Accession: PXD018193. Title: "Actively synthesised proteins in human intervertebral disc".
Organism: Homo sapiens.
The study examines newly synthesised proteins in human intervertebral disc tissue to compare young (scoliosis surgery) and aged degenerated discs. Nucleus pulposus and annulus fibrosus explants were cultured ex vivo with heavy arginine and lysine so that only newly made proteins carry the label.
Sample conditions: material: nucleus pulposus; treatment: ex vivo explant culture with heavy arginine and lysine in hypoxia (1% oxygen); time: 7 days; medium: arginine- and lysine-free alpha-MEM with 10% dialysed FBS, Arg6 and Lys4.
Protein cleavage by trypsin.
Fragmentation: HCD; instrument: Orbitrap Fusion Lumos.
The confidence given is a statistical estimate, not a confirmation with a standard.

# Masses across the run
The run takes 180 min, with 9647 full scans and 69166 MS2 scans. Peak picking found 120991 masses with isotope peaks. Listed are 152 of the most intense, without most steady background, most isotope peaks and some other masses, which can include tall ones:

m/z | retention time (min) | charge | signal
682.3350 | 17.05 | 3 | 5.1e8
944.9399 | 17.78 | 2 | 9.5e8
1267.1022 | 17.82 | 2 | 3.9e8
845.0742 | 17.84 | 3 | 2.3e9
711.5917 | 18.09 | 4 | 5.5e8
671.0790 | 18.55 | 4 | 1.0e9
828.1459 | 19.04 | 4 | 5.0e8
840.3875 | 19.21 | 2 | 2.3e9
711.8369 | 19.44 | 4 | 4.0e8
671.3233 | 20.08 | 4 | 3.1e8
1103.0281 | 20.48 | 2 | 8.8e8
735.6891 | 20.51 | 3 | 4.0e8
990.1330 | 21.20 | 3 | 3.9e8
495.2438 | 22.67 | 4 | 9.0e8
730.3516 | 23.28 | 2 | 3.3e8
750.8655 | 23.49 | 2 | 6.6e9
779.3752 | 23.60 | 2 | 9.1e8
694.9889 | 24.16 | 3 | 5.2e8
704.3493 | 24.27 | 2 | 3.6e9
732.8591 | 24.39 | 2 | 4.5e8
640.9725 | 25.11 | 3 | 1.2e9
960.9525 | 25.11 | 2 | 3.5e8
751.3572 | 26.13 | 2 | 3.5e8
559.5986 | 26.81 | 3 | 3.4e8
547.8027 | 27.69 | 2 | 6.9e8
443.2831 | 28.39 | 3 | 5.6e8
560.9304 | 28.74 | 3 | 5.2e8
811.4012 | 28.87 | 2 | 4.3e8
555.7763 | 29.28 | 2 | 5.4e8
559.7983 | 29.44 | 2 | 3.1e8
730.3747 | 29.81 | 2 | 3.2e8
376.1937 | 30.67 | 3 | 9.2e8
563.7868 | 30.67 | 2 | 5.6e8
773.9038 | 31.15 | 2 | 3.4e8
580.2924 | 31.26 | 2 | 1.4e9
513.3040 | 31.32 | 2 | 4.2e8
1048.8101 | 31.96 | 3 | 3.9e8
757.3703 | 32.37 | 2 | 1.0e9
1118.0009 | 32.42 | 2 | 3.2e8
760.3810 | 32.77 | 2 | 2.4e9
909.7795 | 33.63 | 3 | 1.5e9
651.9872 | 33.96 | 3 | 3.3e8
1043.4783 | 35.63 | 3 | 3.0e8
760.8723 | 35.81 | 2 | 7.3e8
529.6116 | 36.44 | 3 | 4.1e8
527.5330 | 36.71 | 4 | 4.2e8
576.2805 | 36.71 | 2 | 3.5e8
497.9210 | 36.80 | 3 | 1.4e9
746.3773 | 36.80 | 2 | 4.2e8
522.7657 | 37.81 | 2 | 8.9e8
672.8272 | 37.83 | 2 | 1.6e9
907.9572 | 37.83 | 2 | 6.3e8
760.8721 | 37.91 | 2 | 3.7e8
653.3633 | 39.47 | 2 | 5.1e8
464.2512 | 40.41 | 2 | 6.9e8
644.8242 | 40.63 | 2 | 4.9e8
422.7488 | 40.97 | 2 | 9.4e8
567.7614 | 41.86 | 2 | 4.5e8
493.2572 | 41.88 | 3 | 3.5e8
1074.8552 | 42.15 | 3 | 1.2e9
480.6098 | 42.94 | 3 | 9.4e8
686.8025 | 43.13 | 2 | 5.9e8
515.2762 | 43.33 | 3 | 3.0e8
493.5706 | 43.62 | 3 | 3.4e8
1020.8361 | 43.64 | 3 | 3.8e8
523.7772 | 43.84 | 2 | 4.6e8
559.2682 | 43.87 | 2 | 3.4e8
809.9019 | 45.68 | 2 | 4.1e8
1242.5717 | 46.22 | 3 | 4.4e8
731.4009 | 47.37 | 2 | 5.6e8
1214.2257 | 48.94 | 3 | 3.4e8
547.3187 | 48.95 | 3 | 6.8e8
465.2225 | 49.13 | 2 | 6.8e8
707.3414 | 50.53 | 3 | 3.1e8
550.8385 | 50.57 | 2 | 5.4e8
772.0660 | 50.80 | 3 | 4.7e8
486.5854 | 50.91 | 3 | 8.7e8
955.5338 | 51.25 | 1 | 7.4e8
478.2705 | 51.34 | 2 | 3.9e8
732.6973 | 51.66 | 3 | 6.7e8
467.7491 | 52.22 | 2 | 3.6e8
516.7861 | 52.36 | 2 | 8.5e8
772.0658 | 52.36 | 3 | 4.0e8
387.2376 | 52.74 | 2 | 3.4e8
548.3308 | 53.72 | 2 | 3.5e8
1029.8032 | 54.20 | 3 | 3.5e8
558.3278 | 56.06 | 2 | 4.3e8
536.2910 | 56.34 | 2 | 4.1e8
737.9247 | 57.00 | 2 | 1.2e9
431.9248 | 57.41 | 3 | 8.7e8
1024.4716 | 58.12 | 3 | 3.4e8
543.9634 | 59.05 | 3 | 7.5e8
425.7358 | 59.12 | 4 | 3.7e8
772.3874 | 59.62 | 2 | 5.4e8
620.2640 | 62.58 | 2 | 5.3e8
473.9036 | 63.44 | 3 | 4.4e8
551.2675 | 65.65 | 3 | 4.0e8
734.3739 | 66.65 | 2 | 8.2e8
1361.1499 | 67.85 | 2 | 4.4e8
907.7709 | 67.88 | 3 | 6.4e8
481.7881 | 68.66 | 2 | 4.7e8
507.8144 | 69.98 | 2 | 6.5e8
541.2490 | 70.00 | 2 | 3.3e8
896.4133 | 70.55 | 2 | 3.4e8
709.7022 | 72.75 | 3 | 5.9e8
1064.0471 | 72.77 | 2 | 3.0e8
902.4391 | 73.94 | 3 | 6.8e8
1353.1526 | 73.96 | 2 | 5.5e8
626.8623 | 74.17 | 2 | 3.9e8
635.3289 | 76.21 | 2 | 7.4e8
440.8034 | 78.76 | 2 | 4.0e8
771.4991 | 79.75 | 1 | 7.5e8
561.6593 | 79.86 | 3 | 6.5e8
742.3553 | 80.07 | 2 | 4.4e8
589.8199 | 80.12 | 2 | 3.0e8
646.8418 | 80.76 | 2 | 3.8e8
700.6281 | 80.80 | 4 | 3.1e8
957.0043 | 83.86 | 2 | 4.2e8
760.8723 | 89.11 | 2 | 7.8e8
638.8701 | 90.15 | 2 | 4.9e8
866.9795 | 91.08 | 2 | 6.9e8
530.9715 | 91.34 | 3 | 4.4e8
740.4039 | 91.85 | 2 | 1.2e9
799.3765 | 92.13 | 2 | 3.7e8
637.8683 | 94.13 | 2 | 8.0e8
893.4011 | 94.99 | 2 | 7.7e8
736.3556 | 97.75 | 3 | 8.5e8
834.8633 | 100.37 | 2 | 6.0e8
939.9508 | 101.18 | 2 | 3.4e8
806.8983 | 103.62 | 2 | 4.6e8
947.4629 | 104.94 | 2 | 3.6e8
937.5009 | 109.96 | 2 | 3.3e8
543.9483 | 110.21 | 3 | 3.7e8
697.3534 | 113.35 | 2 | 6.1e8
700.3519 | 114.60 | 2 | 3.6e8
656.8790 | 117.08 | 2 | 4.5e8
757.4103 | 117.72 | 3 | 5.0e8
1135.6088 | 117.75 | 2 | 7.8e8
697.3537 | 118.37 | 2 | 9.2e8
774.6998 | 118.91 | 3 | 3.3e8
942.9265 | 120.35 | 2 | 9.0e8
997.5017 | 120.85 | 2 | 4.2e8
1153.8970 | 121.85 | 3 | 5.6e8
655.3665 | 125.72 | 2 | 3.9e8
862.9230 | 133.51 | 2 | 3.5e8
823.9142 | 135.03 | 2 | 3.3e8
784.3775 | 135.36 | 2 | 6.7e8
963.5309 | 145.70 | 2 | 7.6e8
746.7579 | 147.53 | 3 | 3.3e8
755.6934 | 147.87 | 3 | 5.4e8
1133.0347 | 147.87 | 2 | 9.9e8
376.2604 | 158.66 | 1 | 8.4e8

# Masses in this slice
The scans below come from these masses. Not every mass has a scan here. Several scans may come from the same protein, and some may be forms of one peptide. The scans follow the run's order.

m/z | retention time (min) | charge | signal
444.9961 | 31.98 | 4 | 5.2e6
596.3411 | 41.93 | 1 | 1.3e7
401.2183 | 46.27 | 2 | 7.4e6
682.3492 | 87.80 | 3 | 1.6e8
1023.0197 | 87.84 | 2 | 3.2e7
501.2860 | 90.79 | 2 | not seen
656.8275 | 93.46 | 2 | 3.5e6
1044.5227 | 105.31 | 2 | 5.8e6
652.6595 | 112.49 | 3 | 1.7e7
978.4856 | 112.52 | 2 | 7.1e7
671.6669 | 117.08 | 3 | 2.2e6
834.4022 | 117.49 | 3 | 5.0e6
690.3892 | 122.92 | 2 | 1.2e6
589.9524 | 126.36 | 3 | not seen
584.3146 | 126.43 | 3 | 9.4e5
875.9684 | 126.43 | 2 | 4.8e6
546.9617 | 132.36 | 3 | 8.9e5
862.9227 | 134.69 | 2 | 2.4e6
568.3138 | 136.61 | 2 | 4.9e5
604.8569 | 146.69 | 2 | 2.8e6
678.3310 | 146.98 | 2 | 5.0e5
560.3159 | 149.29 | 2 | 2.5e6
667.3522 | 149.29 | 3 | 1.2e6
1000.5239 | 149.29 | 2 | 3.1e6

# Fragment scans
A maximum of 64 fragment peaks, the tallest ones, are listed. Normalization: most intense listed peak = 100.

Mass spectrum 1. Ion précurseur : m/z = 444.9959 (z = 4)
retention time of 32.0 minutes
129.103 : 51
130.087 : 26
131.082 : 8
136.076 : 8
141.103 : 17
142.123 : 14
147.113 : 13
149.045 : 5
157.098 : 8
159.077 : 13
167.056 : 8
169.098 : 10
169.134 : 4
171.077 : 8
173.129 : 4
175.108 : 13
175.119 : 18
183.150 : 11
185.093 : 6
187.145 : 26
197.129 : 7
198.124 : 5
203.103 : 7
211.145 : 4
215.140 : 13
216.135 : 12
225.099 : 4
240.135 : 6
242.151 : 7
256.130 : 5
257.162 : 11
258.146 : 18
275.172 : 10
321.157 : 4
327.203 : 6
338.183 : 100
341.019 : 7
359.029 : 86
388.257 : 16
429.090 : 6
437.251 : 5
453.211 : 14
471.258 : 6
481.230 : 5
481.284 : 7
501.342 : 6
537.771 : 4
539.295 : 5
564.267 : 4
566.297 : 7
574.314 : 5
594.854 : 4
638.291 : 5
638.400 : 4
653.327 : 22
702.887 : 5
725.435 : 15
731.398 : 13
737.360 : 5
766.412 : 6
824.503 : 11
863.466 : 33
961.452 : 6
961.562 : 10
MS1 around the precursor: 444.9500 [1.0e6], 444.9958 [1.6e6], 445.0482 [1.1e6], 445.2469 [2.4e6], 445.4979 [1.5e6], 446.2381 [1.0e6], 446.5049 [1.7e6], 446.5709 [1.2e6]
Match: ITTGSENLHVSHILQK
Confidence in the match: 99%
From: Glia-derived nexin (SERPINE2, P07093)
Fragment ions: y1-H2O (129.10), y1-NH3 (130.09), y1 (147.11), a2 (187.15), b2-H2O (197.13), b2 (215.14), y2-H2O (257.16), y2-NH3 (258.15), y2 (275.17), int SHI (338.18), y3 (388.26), int LHVS (437.25), y8 2+ (481.28), y4 (501.34), y10 2+ (594.85), y5 (638.40), y12 2+ (702.89), y6 (725.44), y13 2+ (731.40), y7 (824.50), y8 (961.56)

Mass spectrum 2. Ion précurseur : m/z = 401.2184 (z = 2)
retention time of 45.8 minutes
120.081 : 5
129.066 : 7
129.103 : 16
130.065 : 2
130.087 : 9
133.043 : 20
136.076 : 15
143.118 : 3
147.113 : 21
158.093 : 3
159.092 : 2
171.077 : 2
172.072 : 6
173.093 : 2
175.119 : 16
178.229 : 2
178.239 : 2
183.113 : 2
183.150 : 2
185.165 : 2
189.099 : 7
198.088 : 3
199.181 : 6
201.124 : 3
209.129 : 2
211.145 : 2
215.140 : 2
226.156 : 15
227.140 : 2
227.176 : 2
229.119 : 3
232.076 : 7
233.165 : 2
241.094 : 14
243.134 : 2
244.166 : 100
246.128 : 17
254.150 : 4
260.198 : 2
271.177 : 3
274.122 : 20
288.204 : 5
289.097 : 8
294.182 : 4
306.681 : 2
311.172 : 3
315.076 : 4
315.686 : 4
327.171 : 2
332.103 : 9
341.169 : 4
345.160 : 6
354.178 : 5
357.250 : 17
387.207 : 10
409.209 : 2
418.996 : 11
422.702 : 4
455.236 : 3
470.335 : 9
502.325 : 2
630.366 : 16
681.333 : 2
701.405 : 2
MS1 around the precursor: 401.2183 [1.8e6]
Match: [Carbamyl]-GAC[Carbamidomethyl]LLPK
Confidence in the match: 85%
From: Albumin (ALB, P02769, Bos taurus), a common contaminant
Fragment ions: y1-H2O (129.10), y1-NH3 (130.09), imm. C(cam) (133.04), y1 (147.11), b2 (172.07), y2-H2O (226.16), y2-NH3 (227.14), y2 (244.17), y5 2+ (315.69), b3 (332.10), int AC[Carbamidomethyl]L (345.16), y3 (357.25), int C[Carbamidomethyl]LL (387.21), y4 (470.34), y5 (630.37), y6 (701.41)

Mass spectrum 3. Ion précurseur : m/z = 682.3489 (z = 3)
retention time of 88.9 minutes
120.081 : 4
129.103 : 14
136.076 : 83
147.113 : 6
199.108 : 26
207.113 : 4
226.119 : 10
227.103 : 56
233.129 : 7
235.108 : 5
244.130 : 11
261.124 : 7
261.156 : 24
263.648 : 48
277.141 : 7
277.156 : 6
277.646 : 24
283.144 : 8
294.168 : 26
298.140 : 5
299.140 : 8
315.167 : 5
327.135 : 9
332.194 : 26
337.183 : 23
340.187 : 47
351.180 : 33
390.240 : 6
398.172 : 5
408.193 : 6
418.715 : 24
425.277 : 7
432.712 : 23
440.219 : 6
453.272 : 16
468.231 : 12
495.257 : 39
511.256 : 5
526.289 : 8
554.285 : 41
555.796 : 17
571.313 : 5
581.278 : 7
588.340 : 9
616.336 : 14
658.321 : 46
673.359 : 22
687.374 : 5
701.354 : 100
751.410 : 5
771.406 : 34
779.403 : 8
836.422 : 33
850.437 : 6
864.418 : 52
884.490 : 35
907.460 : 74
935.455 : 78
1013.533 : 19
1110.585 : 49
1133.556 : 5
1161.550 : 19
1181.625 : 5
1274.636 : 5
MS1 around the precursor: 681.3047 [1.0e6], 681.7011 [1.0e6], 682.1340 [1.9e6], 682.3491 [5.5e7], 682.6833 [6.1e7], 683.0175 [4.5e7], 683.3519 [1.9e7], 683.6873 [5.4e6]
Match: RHPYFYAPELLYYANK
Confidence in the match: 99%
From: Albumin (ALB, P02769, Bos taurus), a common contaminant
Fragment ions: imm. F (120.08), y1-H2O (129.10), imm. Y (136.08), y1 (147.11), int PE-CO (199.11), int YA-CO (207.11), int PE (227.10), int PY-CO (233.13), int YA (235.11), y2-NH3 (244.13), int PY (261.12), y2 (261.16), b2-NH3 (277.14), int LY (277.16), b4 2+ (277.65), b2 (294.17), int APE (298.14), int YY-CO (299.14), y3-NH3 (315.17), int YY (327.14), y3 (332.19), int PEL (340.19), b5 2+ (351.18), int LLY (390.24), int YYA (398.17), int PYF (408.19), b6 2+ (432.71), int LYY (440.22), int PELL (453.27), b7 2+ (468.23), y4 (495.26), int LYYA (511.26), a4 (526.29), b4 (554.29), y9 2+ (555.80), b9 2+ (581.28), int PELLY (616.34), y5 (658.32), a5 (673.36), b5 (701.35), y6 (771.41), int PELLYY (779.40), a6 (836.42), b6 (864.42), y7 (884.49), a7 (907.46), b7 (935.46), y8 (1013.53), y9 (1110.59), a9 (1133.56), b9 (1161.55), y10 (1181.63), b10 (1274.64)

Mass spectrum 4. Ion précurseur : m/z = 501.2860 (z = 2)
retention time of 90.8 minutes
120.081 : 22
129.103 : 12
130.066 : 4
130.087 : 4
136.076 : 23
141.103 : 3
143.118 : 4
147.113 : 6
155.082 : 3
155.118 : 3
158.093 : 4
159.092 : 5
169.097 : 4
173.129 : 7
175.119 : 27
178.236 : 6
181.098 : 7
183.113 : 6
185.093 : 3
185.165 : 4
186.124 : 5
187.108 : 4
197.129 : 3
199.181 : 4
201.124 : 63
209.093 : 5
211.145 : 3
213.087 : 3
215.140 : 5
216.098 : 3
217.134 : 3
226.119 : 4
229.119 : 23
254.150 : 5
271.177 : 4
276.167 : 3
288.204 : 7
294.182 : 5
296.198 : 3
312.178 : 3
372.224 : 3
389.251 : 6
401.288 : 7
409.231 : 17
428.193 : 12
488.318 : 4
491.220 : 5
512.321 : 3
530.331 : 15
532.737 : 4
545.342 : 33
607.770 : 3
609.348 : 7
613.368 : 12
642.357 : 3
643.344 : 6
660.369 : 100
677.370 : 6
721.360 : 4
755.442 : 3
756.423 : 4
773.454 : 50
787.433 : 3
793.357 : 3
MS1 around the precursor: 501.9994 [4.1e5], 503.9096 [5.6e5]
Match: DLIDGVLTR
Confidence in the match: 99%
From: Glia-derived nexin (SERPINE2, P07093)
Fragment ions: y1-NH3 (158.09), y1 (175.12), int LT-H2O (197.13), a2 (201.12), int LT (215.14), b2 (229.12), y2 (276.17), y3-NH3 (372.22), y3 (389.25), y4 (488.32), y5 (545.34), y6-H2O (642.36), y6-NH3 (643.34), y6 (660.37), y7-H2O (755.44), y7-NH3 (756.42), y7 (773.45)

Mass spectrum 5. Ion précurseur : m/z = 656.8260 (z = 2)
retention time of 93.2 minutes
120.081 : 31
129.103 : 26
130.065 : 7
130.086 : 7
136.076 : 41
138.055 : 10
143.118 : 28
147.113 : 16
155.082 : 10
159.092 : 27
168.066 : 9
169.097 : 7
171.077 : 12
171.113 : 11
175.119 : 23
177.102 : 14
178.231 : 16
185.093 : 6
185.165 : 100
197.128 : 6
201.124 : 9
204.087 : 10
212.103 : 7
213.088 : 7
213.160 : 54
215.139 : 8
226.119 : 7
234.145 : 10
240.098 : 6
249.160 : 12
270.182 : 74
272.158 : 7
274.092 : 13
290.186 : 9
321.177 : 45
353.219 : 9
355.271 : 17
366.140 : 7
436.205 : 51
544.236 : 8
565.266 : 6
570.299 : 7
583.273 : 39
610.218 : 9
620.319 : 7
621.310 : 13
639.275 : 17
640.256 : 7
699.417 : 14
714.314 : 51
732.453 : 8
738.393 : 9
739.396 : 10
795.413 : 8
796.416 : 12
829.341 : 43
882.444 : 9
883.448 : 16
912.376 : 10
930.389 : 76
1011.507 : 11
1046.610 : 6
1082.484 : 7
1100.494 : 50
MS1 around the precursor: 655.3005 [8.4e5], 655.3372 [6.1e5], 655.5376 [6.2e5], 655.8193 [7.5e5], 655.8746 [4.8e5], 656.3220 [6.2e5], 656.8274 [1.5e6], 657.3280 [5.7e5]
Match: VLGITDMFDSSK
Confidence in the match: 99%
From: Glia-derived nexin (SERPINE2, P07093)
Fragment ions: imm. F (120.08), y1-H2O (129.10), y1-NH3 (130.09), int LG-CO (143.12), y1 (147.11), int LG (171.11), a2 (185.17), int IT-H2O (197.13), b2 (213.16), int IT (215.14), y2 (234.15), b3 (270.18), y3 (321.18), y4 (436.21), y5-H2O (565.27), y5 (583.27), y6 (714.31), y7 (829.34), y8-H2O (912.38), y8 (930.39), y10-H2O (1082.48), y10 (1100.49)

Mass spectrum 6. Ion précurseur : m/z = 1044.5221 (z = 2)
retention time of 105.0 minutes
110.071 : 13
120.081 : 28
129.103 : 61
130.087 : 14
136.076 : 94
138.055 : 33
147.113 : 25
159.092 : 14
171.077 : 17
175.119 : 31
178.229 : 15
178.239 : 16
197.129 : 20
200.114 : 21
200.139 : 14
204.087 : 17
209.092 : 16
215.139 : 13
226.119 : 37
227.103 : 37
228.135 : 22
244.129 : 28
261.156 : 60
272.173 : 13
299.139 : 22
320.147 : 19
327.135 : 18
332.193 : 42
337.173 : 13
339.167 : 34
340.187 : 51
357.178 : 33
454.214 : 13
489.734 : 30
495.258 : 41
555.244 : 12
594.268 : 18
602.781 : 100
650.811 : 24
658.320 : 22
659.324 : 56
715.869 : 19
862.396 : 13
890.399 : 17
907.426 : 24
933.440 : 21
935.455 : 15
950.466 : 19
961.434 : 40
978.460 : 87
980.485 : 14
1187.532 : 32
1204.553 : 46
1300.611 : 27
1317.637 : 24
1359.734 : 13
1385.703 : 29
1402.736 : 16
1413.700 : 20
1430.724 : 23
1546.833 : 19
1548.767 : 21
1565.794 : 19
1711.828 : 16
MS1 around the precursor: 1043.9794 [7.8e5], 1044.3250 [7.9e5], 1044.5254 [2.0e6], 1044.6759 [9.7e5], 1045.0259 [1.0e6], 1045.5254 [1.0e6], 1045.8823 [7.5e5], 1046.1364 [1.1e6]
Match: [Carbamyl]-RHPYFYAPELLYYANK
Confidence in the match: 45%
From: Albumin (ALB, P02769, Bos taurus), a common contaminant, if the peptide is right
Fragment ions: imm. H (110.07), imm. F (120.08), y1-H2O (129.10), y1-NH3 (130.09), imm. Y (136.08), y1 (147.11), b1 (200.11), int PE-H2O (209.09), int PE (227.10), y2-NH3 (244.13), y2 (261.16), int YY-CO (299.14), b2-NH3 (320.15), int YY (327.14), y3 (332.19), b2 (337.17), int PEL (340.19), y4 (495.26), b9-NH3 2+ (594.27), b9 2+ (602.78), b10-NH3 2+ (650.81), y5 (658.32), b10 2+ (659.32), b11 2+ (715.87), b6-NH3 (890.40), b6 (907.43), a7 (950.47), b7-NH3 (961.43), b7 (978.46), b9-NH3 (1187.53), b9 (1204.55), b10-NH3 (1300.61), b10 (1317.64), a11 (1402.74), b11-NH3 (1413.70), b11 (1430.72)

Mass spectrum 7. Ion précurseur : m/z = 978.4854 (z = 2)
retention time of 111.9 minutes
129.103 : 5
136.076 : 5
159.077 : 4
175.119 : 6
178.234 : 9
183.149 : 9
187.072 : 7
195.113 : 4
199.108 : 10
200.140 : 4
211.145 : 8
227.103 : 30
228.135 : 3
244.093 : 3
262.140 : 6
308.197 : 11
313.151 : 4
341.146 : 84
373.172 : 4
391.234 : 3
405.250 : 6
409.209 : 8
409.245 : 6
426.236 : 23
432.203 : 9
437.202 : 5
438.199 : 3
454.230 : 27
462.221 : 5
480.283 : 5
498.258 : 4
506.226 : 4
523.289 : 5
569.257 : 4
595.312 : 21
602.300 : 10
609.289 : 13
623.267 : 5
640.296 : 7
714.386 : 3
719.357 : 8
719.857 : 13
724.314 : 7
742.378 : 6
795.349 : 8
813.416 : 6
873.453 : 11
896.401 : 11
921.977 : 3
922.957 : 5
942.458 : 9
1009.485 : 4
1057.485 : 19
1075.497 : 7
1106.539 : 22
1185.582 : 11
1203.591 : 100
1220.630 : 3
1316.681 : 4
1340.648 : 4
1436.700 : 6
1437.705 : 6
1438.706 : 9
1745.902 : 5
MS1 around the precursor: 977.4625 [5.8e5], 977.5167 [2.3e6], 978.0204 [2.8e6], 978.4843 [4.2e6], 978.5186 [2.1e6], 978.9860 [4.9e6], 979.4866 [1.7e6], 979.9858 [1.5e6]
Match: DAIPENLPPLTADFAEDK
Confidence in the match: 99%
From: Albumin (ALB, P02769, Bos taurus), a common contaminant
Fragment ions: y1-H2O (129.10), a2 (159.08), b2 (187.07), y2 (262.14), int LPP (308.20), int PEN (341.15), y3-H2O (373.17), int PPLT (409.25), int IPEN (454.23), y4 (462.22), int PPLTA (480.28), int PLTAD (498.26), int PPLTAD (595.31), y11 2+ (602.30), y5 (609.29), b6-NH3 (623.27), b6 (640.30), y6 (724.31), y7 (795.35), y8 (896.40), y9 (1009.49), y10 (1106.54), y11-H2O (1185.58), y11 (1203.59), y12 (1316.68)

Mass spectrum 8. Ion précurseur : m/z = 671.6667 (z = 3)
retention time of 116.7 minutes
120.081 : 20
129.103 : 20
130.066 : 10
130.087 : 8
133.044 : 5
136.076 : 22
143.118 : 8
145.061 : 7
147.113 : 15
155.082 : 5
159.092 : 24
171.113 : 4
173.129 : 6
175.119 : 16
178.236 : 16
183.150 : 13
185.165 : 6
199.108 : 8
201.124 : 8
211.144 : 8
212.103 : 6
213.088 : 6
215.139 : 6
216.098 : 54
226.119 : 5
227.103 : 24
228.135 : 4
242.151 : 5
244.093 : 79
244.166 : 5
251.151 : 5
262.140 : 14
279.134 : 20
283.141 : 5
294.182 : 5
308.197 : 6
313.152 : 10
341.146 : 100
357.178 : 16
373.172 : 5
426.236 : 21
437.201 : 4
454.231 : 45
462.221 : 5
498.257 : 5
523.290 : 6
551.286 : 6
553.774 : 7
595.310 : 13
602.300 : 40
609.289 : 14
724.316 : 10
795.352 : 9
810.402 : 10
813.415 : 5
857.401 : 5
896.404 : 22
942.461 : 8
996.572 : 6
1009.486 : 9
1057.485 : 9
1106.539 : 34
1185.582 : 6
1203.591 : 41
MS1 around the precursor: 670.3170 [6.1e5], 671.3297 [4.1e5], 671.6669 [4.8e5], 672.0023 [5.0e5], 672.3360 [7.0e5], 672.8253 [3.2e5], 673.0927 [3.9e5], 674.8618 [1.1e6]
Relative to scan 7, this peptide measures about 57.02 Da heavier. The peaks in common include scan 7's y5, y6, y7, y8, y9, y10, y11 and y11 2+. Moved by the same mass: that scan's b2 to 244.09.
Match: [Carbamidomethyl]-DAIPENLPPLTADFAEDK
Confidence in the match: 70%
From: Albumin (ALB, P02769, Bos taurus), a common contaminant, if the peptide is right
Fragment ions: imm. F (120.08), y1-H2O (129.10), y1-NH3 (130.09), a1 (145.06), y1 (147.11), int IP-CO (183.15), int PE-CO (199.11), int IP (211.14), int LT (215.14), a2 (216.10), int PE (227.10), int NL (228.14), b2 (244.09), y2 (262.14), int LPP (308.20), int PEN (341.15), b3 (357.18), y3-H2O (373.17), a4 (426.24), b4 (454.23), y4 (462.22), int PLTAD (498.26), int PENLP (551.29), y10 2+ (553.77), int PPLTAD (595.31), y11 2+ (602.30), y5 (609.29), y6 (724.32), y7 (795.35), b7 (810.40), y8 (896.40), y9 (1009.49), y10 (1106.54), y11-H2O (1185.58), y11 (1203.59)

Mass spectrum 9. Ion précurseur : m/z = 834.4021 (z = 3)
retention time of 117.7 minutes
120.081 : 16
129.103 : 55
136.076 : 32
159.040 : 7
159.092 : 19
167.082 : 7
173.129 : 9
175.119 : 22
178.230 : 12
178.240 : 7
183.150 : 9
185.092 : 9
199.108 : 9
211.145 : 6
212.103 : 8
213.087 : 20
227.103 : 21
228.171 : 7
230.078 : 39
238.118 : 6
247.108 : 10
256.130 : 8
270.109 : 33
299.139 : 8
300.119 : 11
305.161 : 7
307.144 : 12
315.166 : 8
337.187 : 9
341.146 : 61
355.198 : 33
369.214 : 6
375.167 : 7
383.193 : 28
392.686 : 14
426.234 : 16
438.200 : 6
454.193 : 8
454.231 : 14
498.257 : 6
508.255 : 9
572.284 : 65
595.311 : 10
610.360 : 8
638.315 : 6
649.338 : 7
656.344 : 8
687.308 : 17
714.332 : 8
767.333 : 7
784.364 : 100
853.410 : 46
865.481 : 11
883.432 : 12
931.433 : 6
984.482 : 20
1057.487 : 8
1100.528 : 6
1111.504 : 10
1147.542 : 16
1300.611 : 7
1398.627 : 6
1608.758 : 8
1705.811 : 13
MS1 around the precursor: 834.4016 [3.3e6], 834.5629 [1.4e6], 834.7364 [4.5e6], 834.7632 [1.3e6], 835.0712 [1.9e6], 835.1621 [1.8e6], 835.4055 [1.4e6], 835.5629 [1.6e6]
Match: [Carbamyl]-DAIPENLPPLTADFAEDKDVC[Carbamidomethyl]K
Confidence in the match: 40%
From: Albumin (ALB, P02769, Bos taurus), a common contaminant, if the peptide is right
Fragment ions: imm. F (120.08), y1-H2O (129.10), b1 (159.04), b2 (230.08), y2 (307.14), a3 (315.17), y7-H2O 2+ (438.20), y5 (649.34), y15 2+ (853.41), y9 (1111.50), y12 (1398.63), y14 (1608.76), y15 (1705.81)

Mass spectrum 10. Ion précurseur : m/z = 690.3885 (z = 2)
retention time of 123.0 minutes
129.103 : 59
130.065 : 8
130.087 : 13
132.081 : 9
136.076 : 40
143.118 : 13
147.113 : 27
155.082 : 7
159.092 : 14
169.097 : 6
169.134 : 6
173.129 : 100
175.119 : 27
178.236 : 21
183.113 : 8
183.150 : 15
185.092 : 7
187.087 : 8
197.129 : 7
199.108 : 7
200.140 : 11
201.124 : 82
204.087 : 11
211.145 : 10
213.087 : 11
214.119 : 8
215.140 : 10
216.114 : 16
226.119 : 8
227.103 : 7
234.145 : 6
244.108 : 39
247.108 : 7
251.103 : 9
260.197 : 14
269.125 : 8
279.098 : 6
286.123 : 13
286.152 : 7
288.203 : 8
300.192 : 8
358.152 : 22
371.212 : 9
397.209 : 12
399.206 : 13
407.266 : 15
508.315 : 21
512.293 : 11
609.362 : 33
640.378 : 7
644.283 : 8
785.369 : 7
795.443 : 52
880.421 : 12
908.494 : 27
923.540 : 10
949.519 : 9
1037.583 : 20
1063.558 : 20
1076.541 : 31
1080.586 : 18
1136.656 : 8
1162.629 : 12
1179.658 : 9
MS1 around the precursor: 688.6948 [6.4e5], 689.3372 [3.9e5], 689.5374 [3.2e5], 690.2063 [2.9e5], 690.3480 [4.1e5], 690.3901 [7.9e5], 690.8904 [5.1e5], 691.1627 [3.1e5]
Match: SLVNK[Carbamyl]WTTFLK
Confidence in the match: 90%
From: Semaphorin-3C (SEMA3C, Q99985) (or a close relative)
Fragment ions: y1-H2O (129.10), y1-NH3 (130.09), y1 (147.11), imm. W (159.09), a2 (173.13), b2-H2O (183.11), b2 (201.12), int VN (214.12), y2 (260.20), int NK[Carbamyl] (286.15), b3 (300.19), b4-NH3 (397.21), y3 (407.27), y4 (508.32), y5 (609.36), y6 (795.44), y7-NH3 (949.52), y8-NH3 (1063.56), y8 (1080.59), y9-NH3 (1162.63), y9 (1179.66)

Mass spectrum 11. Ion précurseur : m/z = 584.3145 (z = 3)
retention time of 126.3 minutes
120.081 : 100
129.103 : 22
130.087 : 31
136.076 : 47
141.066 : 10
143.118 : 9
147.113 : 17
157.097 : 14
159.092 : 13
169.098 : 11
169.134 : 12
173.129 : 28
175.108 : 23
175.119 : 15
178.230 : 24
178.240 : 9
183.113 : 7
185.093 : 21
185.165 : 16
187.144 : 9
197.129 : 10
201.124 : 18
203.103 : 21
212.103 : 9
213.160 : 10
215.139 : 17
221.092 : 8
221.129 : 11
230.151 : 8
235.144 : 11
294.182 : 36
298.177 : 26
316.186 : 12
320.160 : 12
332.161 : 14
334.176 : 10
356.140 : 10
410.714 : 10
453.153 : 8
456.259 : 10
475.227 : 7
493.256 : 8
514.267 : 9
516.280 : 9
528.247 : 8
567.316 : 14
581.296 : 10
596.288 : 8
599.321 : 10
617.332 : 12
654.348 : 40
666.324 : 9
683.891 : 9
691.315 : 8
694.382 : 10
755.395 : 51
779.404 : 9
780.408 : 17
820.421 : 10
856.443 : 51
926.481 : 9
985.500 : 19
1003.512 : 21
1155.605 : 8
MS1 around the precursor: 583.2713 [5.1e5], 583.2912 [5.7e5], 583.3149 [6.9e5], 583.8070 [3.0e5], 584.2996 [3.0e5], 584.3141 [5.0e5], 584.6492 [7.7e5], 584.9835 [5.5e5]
Match: TTLVYGIFTTSSSVFK
Confidence in the match: 99%
From: Semaphorin-3C (SEMA3C, Q99985)
Fragment ions: imm. F (120.08), y1-H2O (129.10), y1-NH3 (130.09), imm. Y (136.08), y1 (147.11), a2 (175.11), b2-H2O (185.09), int LV-CO (185.17), int TL-CO (187.14), y3 2+ (197.13), b2 (203.10), int LV (213.16), int TL (215.14), int YG (221.09), y2 (294.18), b3-H2O (298.18), b3 (316.19), int VYG (320.16), int YGI (334.18), y9-H2O 2+ (493.26), y5 (567.32), b6-H2O (617.33), y6 (654.35), y7 (755.40), y8 (856.44), y9-H2O (985.50), y9 (1003.51), y11-H2O (1155.61)

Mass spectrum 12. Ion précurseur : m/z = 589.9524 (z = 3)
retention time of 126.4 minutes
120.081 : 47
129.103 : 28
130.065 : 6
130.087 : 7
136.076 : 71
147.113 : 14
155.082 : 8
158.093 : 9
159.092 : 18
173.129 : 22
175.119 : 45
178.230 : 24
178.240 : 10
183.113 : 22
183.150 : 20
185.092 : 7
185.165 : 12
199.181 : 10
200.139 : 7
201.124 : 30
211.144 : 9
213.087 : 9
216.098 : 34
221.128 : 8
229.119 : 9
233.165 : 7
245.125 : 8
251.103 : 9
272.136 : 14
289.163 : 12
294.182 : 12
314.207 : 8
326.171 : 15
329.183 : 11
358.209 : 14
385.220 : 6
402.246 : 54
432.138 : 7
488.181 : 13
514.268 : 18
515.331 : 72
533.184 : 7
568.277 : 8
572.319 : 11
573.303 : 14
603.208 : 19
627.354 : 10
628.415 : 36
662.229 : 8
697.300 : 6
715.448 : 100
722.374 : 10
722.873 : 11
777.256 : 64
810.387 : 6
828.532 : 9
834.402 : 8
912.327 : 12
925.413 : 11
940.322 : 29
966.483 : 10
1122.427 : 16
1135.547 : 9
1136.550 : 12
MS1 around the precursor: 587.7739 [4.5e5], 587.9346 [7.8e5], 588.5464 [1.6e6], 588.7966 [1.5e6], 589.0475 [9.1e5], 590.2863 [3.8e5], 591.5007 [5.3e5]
Match: [Carbamyl]-MPC[Carbamidomethyl]TEDYLSLILNR
Confidence in the match: 85%
From: Albumin (ALB, P02769, Bos taurus), a common contaminant
Fragment ions: imm. Y (136.08), y1-NH3 (158.09), int LS-CO (173.13), y1 (175.12), int LS-H2O (183.11), int LS (201.12), y2-NH3 (272.14), y2 (289.16), int LSL (314.21), y3-NH3 (385.22), y3 (402.25), b3 (432.14), int PC[Carbamidomethyl]TE (488.18), y4 (515.33), b4 (533.18), int PC[Carbamidomethyl]TED (603.21), y5 (628.42), b5 (662.23), y6 (715.45), b6 (777.26), y7 (828.53), a7 (912.33), b7 (940.32), b9-H2O (1122.43)

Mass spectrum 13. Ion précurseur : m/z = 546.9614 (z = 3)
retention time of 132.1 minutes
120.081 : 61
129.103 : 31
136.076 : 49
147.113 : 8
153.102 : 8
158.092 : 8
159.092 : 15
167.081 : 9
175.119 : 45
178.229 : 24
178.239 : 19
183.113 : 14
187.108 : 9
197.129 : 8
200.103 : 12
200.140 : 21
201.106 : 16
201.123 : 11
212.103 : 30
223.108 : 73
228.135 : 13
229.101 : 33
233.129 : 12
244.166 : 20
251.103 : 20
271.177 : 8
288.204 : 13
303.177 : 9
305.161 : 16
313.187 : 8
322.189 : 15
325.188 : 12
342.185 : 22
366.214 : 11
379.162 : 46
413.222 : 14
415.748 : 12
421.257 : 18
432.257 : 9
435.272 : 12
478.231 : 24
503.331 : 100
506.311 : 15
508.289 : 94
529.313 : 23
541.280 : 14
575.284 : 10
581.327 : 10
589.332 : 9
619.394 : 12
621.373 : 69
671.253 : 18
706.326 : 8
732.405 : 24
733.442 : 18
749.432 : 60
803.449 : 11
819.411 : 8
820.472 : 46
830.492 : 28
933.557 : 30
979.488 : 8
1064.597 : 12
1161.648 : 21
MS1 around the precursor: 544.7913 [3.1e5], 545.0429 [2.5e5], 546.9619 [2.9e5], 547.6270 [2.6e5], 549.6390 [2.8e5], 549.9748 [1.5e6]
Match: SYQVPMLAQLSVFR
Confidence in the match: 99%
From: Glia-derived nexin (SERPINE2, P07093)
Fragment ions: imm. F (120.08), imm. Y (136.08), y1-NH3 (158.09), y1 (175.12), int LS-H2O (183.11), int SV (187.11), int VP (197.13), int AQ (200.10), int QV-CO (200.14), int PM-CO (201.11), int LS (201.12), a2 (223.11), int QV (228.14), int PM (229.10), b2 (251.10), y2-NH3 (305.16), int LAQ (313.19), y2 (322.19), int QVP (325.19), int PML (342.19), y6-H2O 2+ (366.21), b3 (379.16), int PMLA (413.22), y3 (421.26), b4 (478.23), y4 (508.29), int PMLAQ (541.28), b5 (575.28), y10 2+ (581.33), y5 (621.37), b6 (706.33), y6-NH3 (732.41), y6 (749.43), y7-NH3 (803.45), b7 (819.41), y7 (820.47), y8 (933.56), y9 (1064.60), y10 (1161.65)

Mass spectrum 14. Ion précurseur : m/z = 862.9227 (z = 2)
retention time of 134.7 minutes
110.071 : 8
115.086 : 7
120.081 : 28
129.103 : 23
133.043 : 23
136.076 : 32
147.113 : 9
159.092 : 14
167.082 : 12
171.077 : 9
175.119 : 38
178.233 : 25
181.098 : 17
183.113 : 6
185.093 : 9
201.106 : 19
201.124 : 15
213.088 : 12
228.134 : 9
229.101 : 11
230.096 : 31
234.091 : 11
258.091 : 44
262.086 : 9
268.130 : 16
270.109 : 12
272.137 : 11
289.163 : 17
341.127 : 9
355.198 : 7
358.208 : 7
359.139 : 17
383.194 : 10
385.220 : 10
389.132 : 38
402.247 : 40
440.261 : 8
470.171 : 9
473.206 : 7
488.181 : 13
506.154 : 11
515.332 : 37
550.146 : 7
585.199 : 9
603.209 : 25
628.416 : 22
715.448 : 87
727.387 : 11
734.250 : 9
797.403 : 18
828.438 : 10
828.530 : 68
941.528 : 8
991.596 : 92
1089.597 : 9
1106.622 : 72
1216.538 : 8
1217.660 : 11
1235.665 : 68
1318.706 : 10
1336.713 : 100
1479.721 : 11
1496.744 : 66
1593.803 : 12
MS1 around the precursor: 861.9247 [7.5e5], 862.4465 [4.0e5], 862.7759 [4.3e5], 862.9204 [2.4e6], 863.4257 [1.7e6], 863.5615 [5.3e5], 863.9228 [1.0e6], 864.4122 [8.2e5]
Compared with scan 12, the neutral mass is about 43.00 Da lighter. Recurring here: scan 12's y1, y2, y3, y4, y5, y6 and y7. Moved by the same mass: scan 12's b3 to 389.13, b6 to 734.25.
Match: MPC[Carbamidomethyl]TEDYLSLILNR
Confidence in the match: 99%
From: Albumin (ALB, P02769, Bos taurus), a common contaminant
Fragment ions: imm. C(cam) (133.04), imm. Y (136.08), y1 (175.12), int LS-H2O (183.11), a2 (201.11), int LS (201.12), int LN (228.13), b2 (229.10), int PC[Carbamidomethyl]-CO (230.10), int C[Carbamidomethyl]T-CO (234.09), int PC[Carbamidomethyl] (258.09), int C[Carbamidomethyl]T (262.09), y2-NH3 (272.14), y2 (289.16), int PC[Carbamidomethyl]T-H2O (341.13), int PC[Carbamidomethyl]T (359.14), y3-NH3 (385.22), b3 (389.13), y3 (402.25), int PC[Carbamidomethyl]TE (488.18), int C[Carbamidomethyl]TED (506.15), y4 (515.33), int PC[Carbamidomethyl]TED (603.21), y5 (628.42), y6 (715.45), b6 (734.25), y13 2+ (797.40), y7 (828.53), y8 (991.60), y9-NH3 (1089.60), y9 (1106.62), y10-H2O (1217.66), y10 (1235.67), y11-H2O (1318.71), y11 (1336.71), y12-NH3 (1479.72), y12 (1496.74), y13 (1593.80)

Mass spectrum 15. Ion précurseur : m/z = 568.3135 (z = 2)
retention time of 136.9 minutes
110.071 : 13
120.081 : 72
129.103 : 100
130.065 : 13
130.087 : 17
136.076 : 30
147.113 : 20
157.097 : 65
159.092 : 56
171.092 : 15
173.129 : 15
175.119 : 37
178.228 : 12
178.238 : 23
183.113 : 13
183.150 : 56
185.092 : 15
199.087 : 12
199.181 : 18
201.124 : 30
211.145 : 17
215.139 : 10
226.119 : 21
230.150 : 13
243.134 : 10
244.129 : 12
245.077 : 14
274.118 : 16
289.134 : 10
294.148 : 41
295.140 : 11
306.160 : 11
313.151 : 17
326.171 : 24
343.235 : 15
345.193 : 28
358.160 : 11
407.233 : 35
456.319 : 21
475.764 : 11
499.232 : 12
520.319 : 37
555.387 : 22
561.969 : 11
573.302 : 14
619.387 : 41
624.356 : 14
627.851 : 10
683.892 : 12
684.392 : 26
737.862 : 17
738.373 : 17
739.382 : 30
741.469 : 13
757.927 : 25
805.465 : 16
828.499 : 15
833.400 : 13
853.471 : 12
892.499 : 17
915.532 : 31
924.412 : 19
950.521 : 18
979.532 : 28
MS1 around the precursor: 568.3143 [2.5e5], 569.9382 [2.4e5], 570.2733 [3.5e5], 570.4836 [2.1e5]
Match: [Carbamyl]-LSSWVLLM[Oxidation]K
Confidence in the match: 90%
From: Alpha-1-antitrypsin (SERPINA1, P01009)
Fragment ions: a1 (129.10), y1-NH3 (130.09), y1 (147.11), b1 (157.10), imm. W (159.09), b2-H2O (226.12), y2-CH4SO (230.15), b2 (244.13), y2 (294.15), b3-H2O (313.15), y3-CH4SO (343.24), y3 (407.23), y4-CH4SO (456.32), b4-H2O (499.23), y4 (520.32), y5-CH4SO (555.39), y5 (619.39), y6-CH4SO (741.47), y6 (805.47), y7-CH4SO (828.50), y7 (892.50), y8-CH4SO (915.53), y8 (979.53)

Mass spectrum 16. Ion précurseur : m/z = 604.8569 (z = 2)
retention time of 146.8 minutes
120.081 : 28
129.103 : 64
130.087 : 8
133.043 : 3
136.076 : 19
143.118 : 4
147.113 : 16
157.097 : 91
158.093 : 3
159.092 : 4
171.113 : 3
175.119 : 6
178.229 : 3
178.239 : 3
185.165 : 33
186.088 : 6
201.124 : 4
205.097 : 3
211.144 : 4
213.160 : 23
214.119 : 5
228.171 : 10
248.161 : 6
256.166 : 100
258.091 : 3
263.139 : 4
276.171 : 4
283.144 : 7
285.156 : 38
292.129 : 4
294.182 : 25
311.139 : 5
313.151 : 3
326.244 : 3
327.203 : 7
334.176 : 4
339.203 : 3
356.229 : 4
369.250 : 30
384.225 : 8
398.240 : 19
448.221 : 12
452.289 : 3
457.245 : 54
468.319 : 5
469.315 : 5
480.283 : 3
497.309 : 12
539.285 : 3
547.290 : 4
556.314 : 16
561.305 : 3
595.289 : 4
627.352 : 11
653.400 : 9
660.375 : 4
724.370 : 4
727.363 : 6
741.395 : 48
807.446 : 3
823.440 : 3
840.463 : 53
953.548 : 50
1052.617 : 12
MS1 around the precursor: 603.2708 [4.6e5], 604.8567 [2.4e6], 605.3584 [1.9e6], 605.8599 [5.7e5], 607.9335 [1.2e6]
Match: [Carbamyl]-LVLVNAVYFK
Confidence in the match: 90%
From: Glia-derived nexin (SERPINE2, P07093) (or a close relative)
Fragment ions: imm. F (120.08), a1 (129.10), y1-NH3 (130.09), imm. Y (136.08), int AV-CO (143.12), y1 (147.11), b1 (157.10), int NA-CO (158.09), int AV (171.11), int VL-CO (185.17), int NA (186.09), int VL (213.16), int VN (214.12), a2 (228.17), b2 (256.17), int VY (263.14), y2-H2O (276.17), int YF-CO (283.14), int VNA (285.16), y2 (294.18), int YF (311.14), int LVN (327.20), int AVY (334.18), b3 (369.25), int VNAV (384.23), int LVNA (398.24), int NAVY (448.22), y3 (457.25), b4 (468.32), y4-NH3 (539.29), y4 (556.31), y5 (627.35), b6 (653.40), y6-NH3 (724.37), y6 (741.40), y7-NH3 (823.44), y7 (840.46), y8 (953.55), y9 (1052.62)

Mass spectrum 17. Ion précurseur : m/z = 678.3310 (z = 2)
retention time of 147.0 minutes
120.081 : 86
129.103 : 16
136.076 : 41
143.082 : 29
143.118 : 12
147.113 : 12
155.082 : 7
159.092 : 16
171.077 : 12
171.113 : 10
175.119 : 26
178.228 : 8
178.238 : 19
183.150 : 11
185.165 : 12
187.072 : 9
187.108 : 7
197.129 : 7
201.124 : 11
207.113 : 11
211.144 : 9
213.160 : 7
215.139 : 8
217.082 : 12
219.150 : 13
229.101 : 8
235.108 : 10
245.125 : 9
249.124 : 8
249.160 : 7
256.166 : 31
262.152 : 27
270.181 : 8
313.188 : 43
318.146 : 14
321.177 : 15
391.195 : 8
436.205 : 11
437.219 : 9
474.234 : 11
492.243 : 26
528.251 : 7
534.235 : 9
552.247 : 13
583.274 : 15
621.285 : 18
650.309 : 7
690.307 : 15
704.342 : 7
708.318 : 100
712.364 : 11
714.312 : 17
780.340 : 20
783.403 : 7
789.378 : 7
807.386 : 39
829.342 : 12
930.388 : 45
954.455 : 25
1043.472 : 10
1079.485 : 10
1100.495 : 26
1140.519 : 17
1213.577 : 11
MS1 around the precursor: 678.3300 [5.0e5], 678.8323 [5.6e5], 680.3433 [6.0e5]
Compared with scan 5, the neutral mass is about 43.01 Da heavier. Recurring here: scan 5's y1, y3, y4, y5, y6, y7, y8 and y10. Moved by the same mass: that scan's b2 to 256.17, b3 to 313.19.
Match: [Carbamyl]-VLGITDMFDSSK
Confidence in the match: 90%
From: Glia-derived nexin (SERPINE2, P07093)
Fragment ions: imm. F (120.08), y1-H2O (129.10), b1 (143.08), y1 (147.11), b2 (256.17), b3 (313.19), y3 (321.18), y4 (436.21), y5 (583.27), y6 (714.31), y7 (829.34), y8 (930.39), y9 (1043.47), y10 (1100.50), y11 (1213.58)

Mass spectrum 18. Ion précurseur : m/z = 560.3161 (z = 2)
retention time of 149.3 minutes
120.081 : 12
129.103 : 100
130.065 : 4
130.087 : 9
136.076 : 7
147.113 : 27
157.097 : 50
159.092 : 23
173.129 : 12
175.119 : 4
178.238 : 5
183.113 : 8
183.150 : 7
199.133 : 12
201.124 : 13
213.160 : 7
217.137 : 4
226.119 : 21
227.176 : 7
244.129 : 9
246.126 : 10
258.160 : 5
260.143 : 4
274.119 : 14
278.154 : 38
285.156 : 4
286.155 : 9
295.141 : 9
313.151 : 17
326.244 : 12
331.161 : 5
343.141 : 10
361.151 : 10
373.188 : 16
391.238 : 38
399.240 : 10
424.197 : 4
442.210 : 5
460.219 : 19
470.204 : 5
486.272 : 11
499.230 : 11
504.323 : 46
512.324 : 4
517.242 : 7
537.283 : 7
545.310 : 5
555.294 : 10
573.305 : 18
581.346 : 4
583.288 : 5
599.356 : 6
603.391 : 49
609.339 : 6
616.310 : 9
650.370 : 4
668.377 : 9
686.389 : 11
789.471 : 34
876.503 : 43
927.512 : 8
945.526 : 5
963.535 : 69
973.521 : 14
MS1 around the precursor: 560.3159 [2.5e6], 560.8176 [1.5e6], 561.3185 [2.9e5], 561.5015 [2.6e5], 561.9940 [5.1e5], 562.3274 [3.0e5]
Against scan 15, this peptide measures about 15.99 Da lighter. Shared peaks include that scan's b1, b2 and y1. Moved by the same mass: that scan's y2 to 278.15, y3 to 391.24, y4 to 504.32, y5 to 603.39, y6 to 789.47.
Match: [Carbamyl]-LSSWVLLMK
Confidence in the match: 90%
From: Alpha-1-antitrypsin (SERPINA1, P01009)
Fragment ions: a1 (129.10), y1-NH3 (130.09), y1 (147.11), b1 (157.10), imm. W (159.09), int VL (213.16), b2-H2O (226.12), int LL (227.18), b2 (244.13), int SW-CO (246.13), int WV-CO (258.16), y2-H2O (260.14), int SW (274.12), y2 (278.15), int WV (286.16), b3-H2O (313.15), int VLL (326.24), b3 (331.16), int SSW-H2O (343.14), int SSW (361.15), int SWV (373.19), y3 (391.24), int WVL (399.24), int SSWV (460.22), int SWVL (486.27), b4-H2O (499.23), y4 (504.32), int WVLL (512.32), b4 (517.24), y5 (603.39), b5 (616.31), y6 (789.47), y7 (876.50), y8-H2O (945.53), y8 (963.54), b8 (973.52)

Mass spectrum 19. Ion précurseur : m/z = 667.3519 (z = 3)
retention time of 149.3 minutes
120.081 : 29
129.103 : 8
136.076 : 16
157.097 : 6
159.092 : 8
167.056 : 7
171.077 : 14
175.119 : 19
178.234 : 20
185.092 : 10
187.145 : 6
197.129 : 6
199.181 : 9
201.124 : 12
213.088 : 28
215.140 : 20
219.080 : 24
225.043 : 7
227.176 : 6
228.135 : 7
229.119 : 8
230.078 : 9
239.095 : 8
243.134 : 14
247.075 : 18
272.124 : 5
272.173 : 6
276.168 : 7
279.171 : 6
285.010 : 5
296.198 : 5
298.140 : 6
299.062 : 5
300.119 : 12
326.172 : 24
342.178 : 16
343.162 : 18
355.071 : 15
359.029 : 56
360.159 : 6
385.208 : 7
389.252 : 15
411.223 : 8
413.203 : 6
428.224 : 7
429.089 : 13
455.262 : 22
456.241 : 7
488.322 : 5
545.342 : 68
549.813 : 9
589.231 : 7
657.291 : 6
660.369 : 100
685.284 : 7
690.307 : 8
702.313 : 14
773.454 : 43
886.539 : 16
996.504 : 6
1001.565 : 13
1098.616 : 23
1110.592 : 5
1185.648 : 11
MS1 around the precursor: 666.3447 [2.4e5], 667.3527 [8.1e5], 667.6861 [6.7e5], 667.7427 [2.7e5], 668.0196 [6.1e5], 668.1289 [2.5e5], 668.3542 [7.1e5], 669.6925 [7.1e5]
Compared with scan 4, the neutral mass is about 998.48 Da heavier. The peaks in common include scan 4's y1, y2, y3, y4, y5, y6 and y7.
Match: DMIDNLLSPDLIDGVLTR
Confidence in the match: 99%
From: Glia-derived nexin (SERPINE2, P07093)
Fragment ions: int GV-CO (129.10), int GV (157.10), y1 (175.12), int SP (185.09), int LT-CO (187.15), int LT-H2O (197.13), int LL-CO (199.18), int LS (201.12), int PD (213.09), int LT (215.14), a2 (219.08), int LL (227.18), int NL (228.14), int ID (229.12), int DN (230.08), b2 (247.08), int DGV (272.12), y2 (276.17), int SPD (300.12), int PDL (326.17), int IDN (343.16), b3 (360.16), int IDGV (385.21), y3 (389.25), int LSPD (413.20), y4 (488.32), y5 (545.34), y10 2+ (549.81), b5 (589.23), y6 (660.37), b6-NH3 (685.28), b6 (702.31), y7 (773.45), y8 (886.54), y9 (1001.57), y10 (1098.62), y11 (1185.65)

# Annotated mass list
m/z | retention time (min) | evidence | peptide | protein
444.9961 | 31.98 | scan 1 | ITTGSENLHVSHILQK | SERPINE2
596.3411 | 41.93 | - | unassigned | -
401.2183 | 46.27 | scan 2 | [Carbamyl]-GAC[Carbamidomethyl]LLPK | ALB of Bos taurus, a contaminant
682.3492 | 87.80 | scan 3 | RHPYFYAPELLYYANK | ALB of Bos taurus, a contaminant
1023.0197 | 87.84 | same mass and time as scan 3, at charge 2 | RHPYFYAPELLYYANK | ALB of Bos taurus, a contaminant
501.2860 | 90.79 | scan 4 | DLIDGVLTR | SERPINE2
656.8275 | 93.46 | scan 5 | VLGITDMFDSSK | SERPINE2
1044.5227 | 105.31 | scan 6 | [Carbamyl]-RHPYFYAPELLYYANK (only a guess) | ALB of Bos taurus, a contaminant, if the peptide is right
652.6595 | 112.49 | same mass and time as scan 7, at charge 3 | DAIPENLPPLTADFAEDK | ALB of Bos taurus, a contaminant
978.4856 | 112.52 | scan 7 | DAIPENLPPLTADFAEDK | ALB of Bos taurus, a contaminant
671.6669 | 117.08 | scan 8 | [Carbamidomethyl]-DAIPENLPPLTADFAEDK (uncertain) | ALB of Bos taurus, a contaminant, if the peptide is right
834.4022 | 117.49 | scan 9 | [Carbamyl]-DAIPENLPPLTADFAEDKDVC[Carbamidomethyl]K (only a guess) | ALB of Bos taurus, a contaminant, if the peptide is right
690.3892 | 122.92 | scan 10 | SLVNK[Carbamyl]WTTFLK | SEMA3C (or a close relative)
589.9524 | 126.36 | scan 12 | [Carbamyl]-MPC[Carbamidomethyl]TEDYLSLILNR | ALB of Bos taurus, a contaminant
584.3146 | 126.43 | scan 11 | TTLVYGIFTTSSSVFK | SEMA3C
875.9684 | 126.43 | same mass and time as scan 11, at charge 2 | TTLVYGIFTTSSSVFK | SEMA3C
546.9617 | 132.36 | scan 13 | SYQVPMLAQLSVFR | SERPINE2
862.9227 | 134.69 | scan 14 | MPC[Carbamidomethyl]TEDYLSLILNR | ALB of Bos taurus, a contaminant
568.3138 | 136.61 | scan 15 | [Carbamyl]-LSSWVLLM[Oxidation]K | SERPINA1
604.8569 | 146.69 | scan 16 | [Carbamyl]-LVLVNAVYFK | SERPINE2 (or a close relative)
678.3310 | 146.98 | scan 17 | [Carbamyl]-VLGITDMFDSSK | SERPINE2
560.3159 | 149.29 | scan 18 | [Carbamyl]-LSSWVLLMK | SERPINA1
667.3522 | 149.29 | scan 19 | DMIDNLLSPDLIDGVLTR | SERPINE2
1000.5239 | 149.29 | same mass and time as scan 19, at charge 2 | DMIDNLLSPDLIDGVLTR | SERPINE2

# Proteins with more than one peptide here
- Scans 1, 4, 5, 13, 16, 17 and 19: 6 peptides of Glia-derived nexin (SERPINE2, P07093). These scans cover residues 163-190, 214-227, 310-321 and 327-342 of its 398 residues. 1 of the peptides could also come from a close relative.
- Scans 2, 3, 7, 12 and 14: 4 peptides of Albumin (ALB, P02769, Bos taurus), a common contaminant. These scans cover residues 168-183, 198-204, 319-336 and 469-482 of its 607 residues. Scans 6, 8 and 9 may belong here too.
- Scans 10 and 11: 2 peptides of Semaphorin-3C (SEMA3C, Q99985). These scans cover residues 275-285 and 318-333 of its 751 residues. 1 of the peptides could also come from a close relative.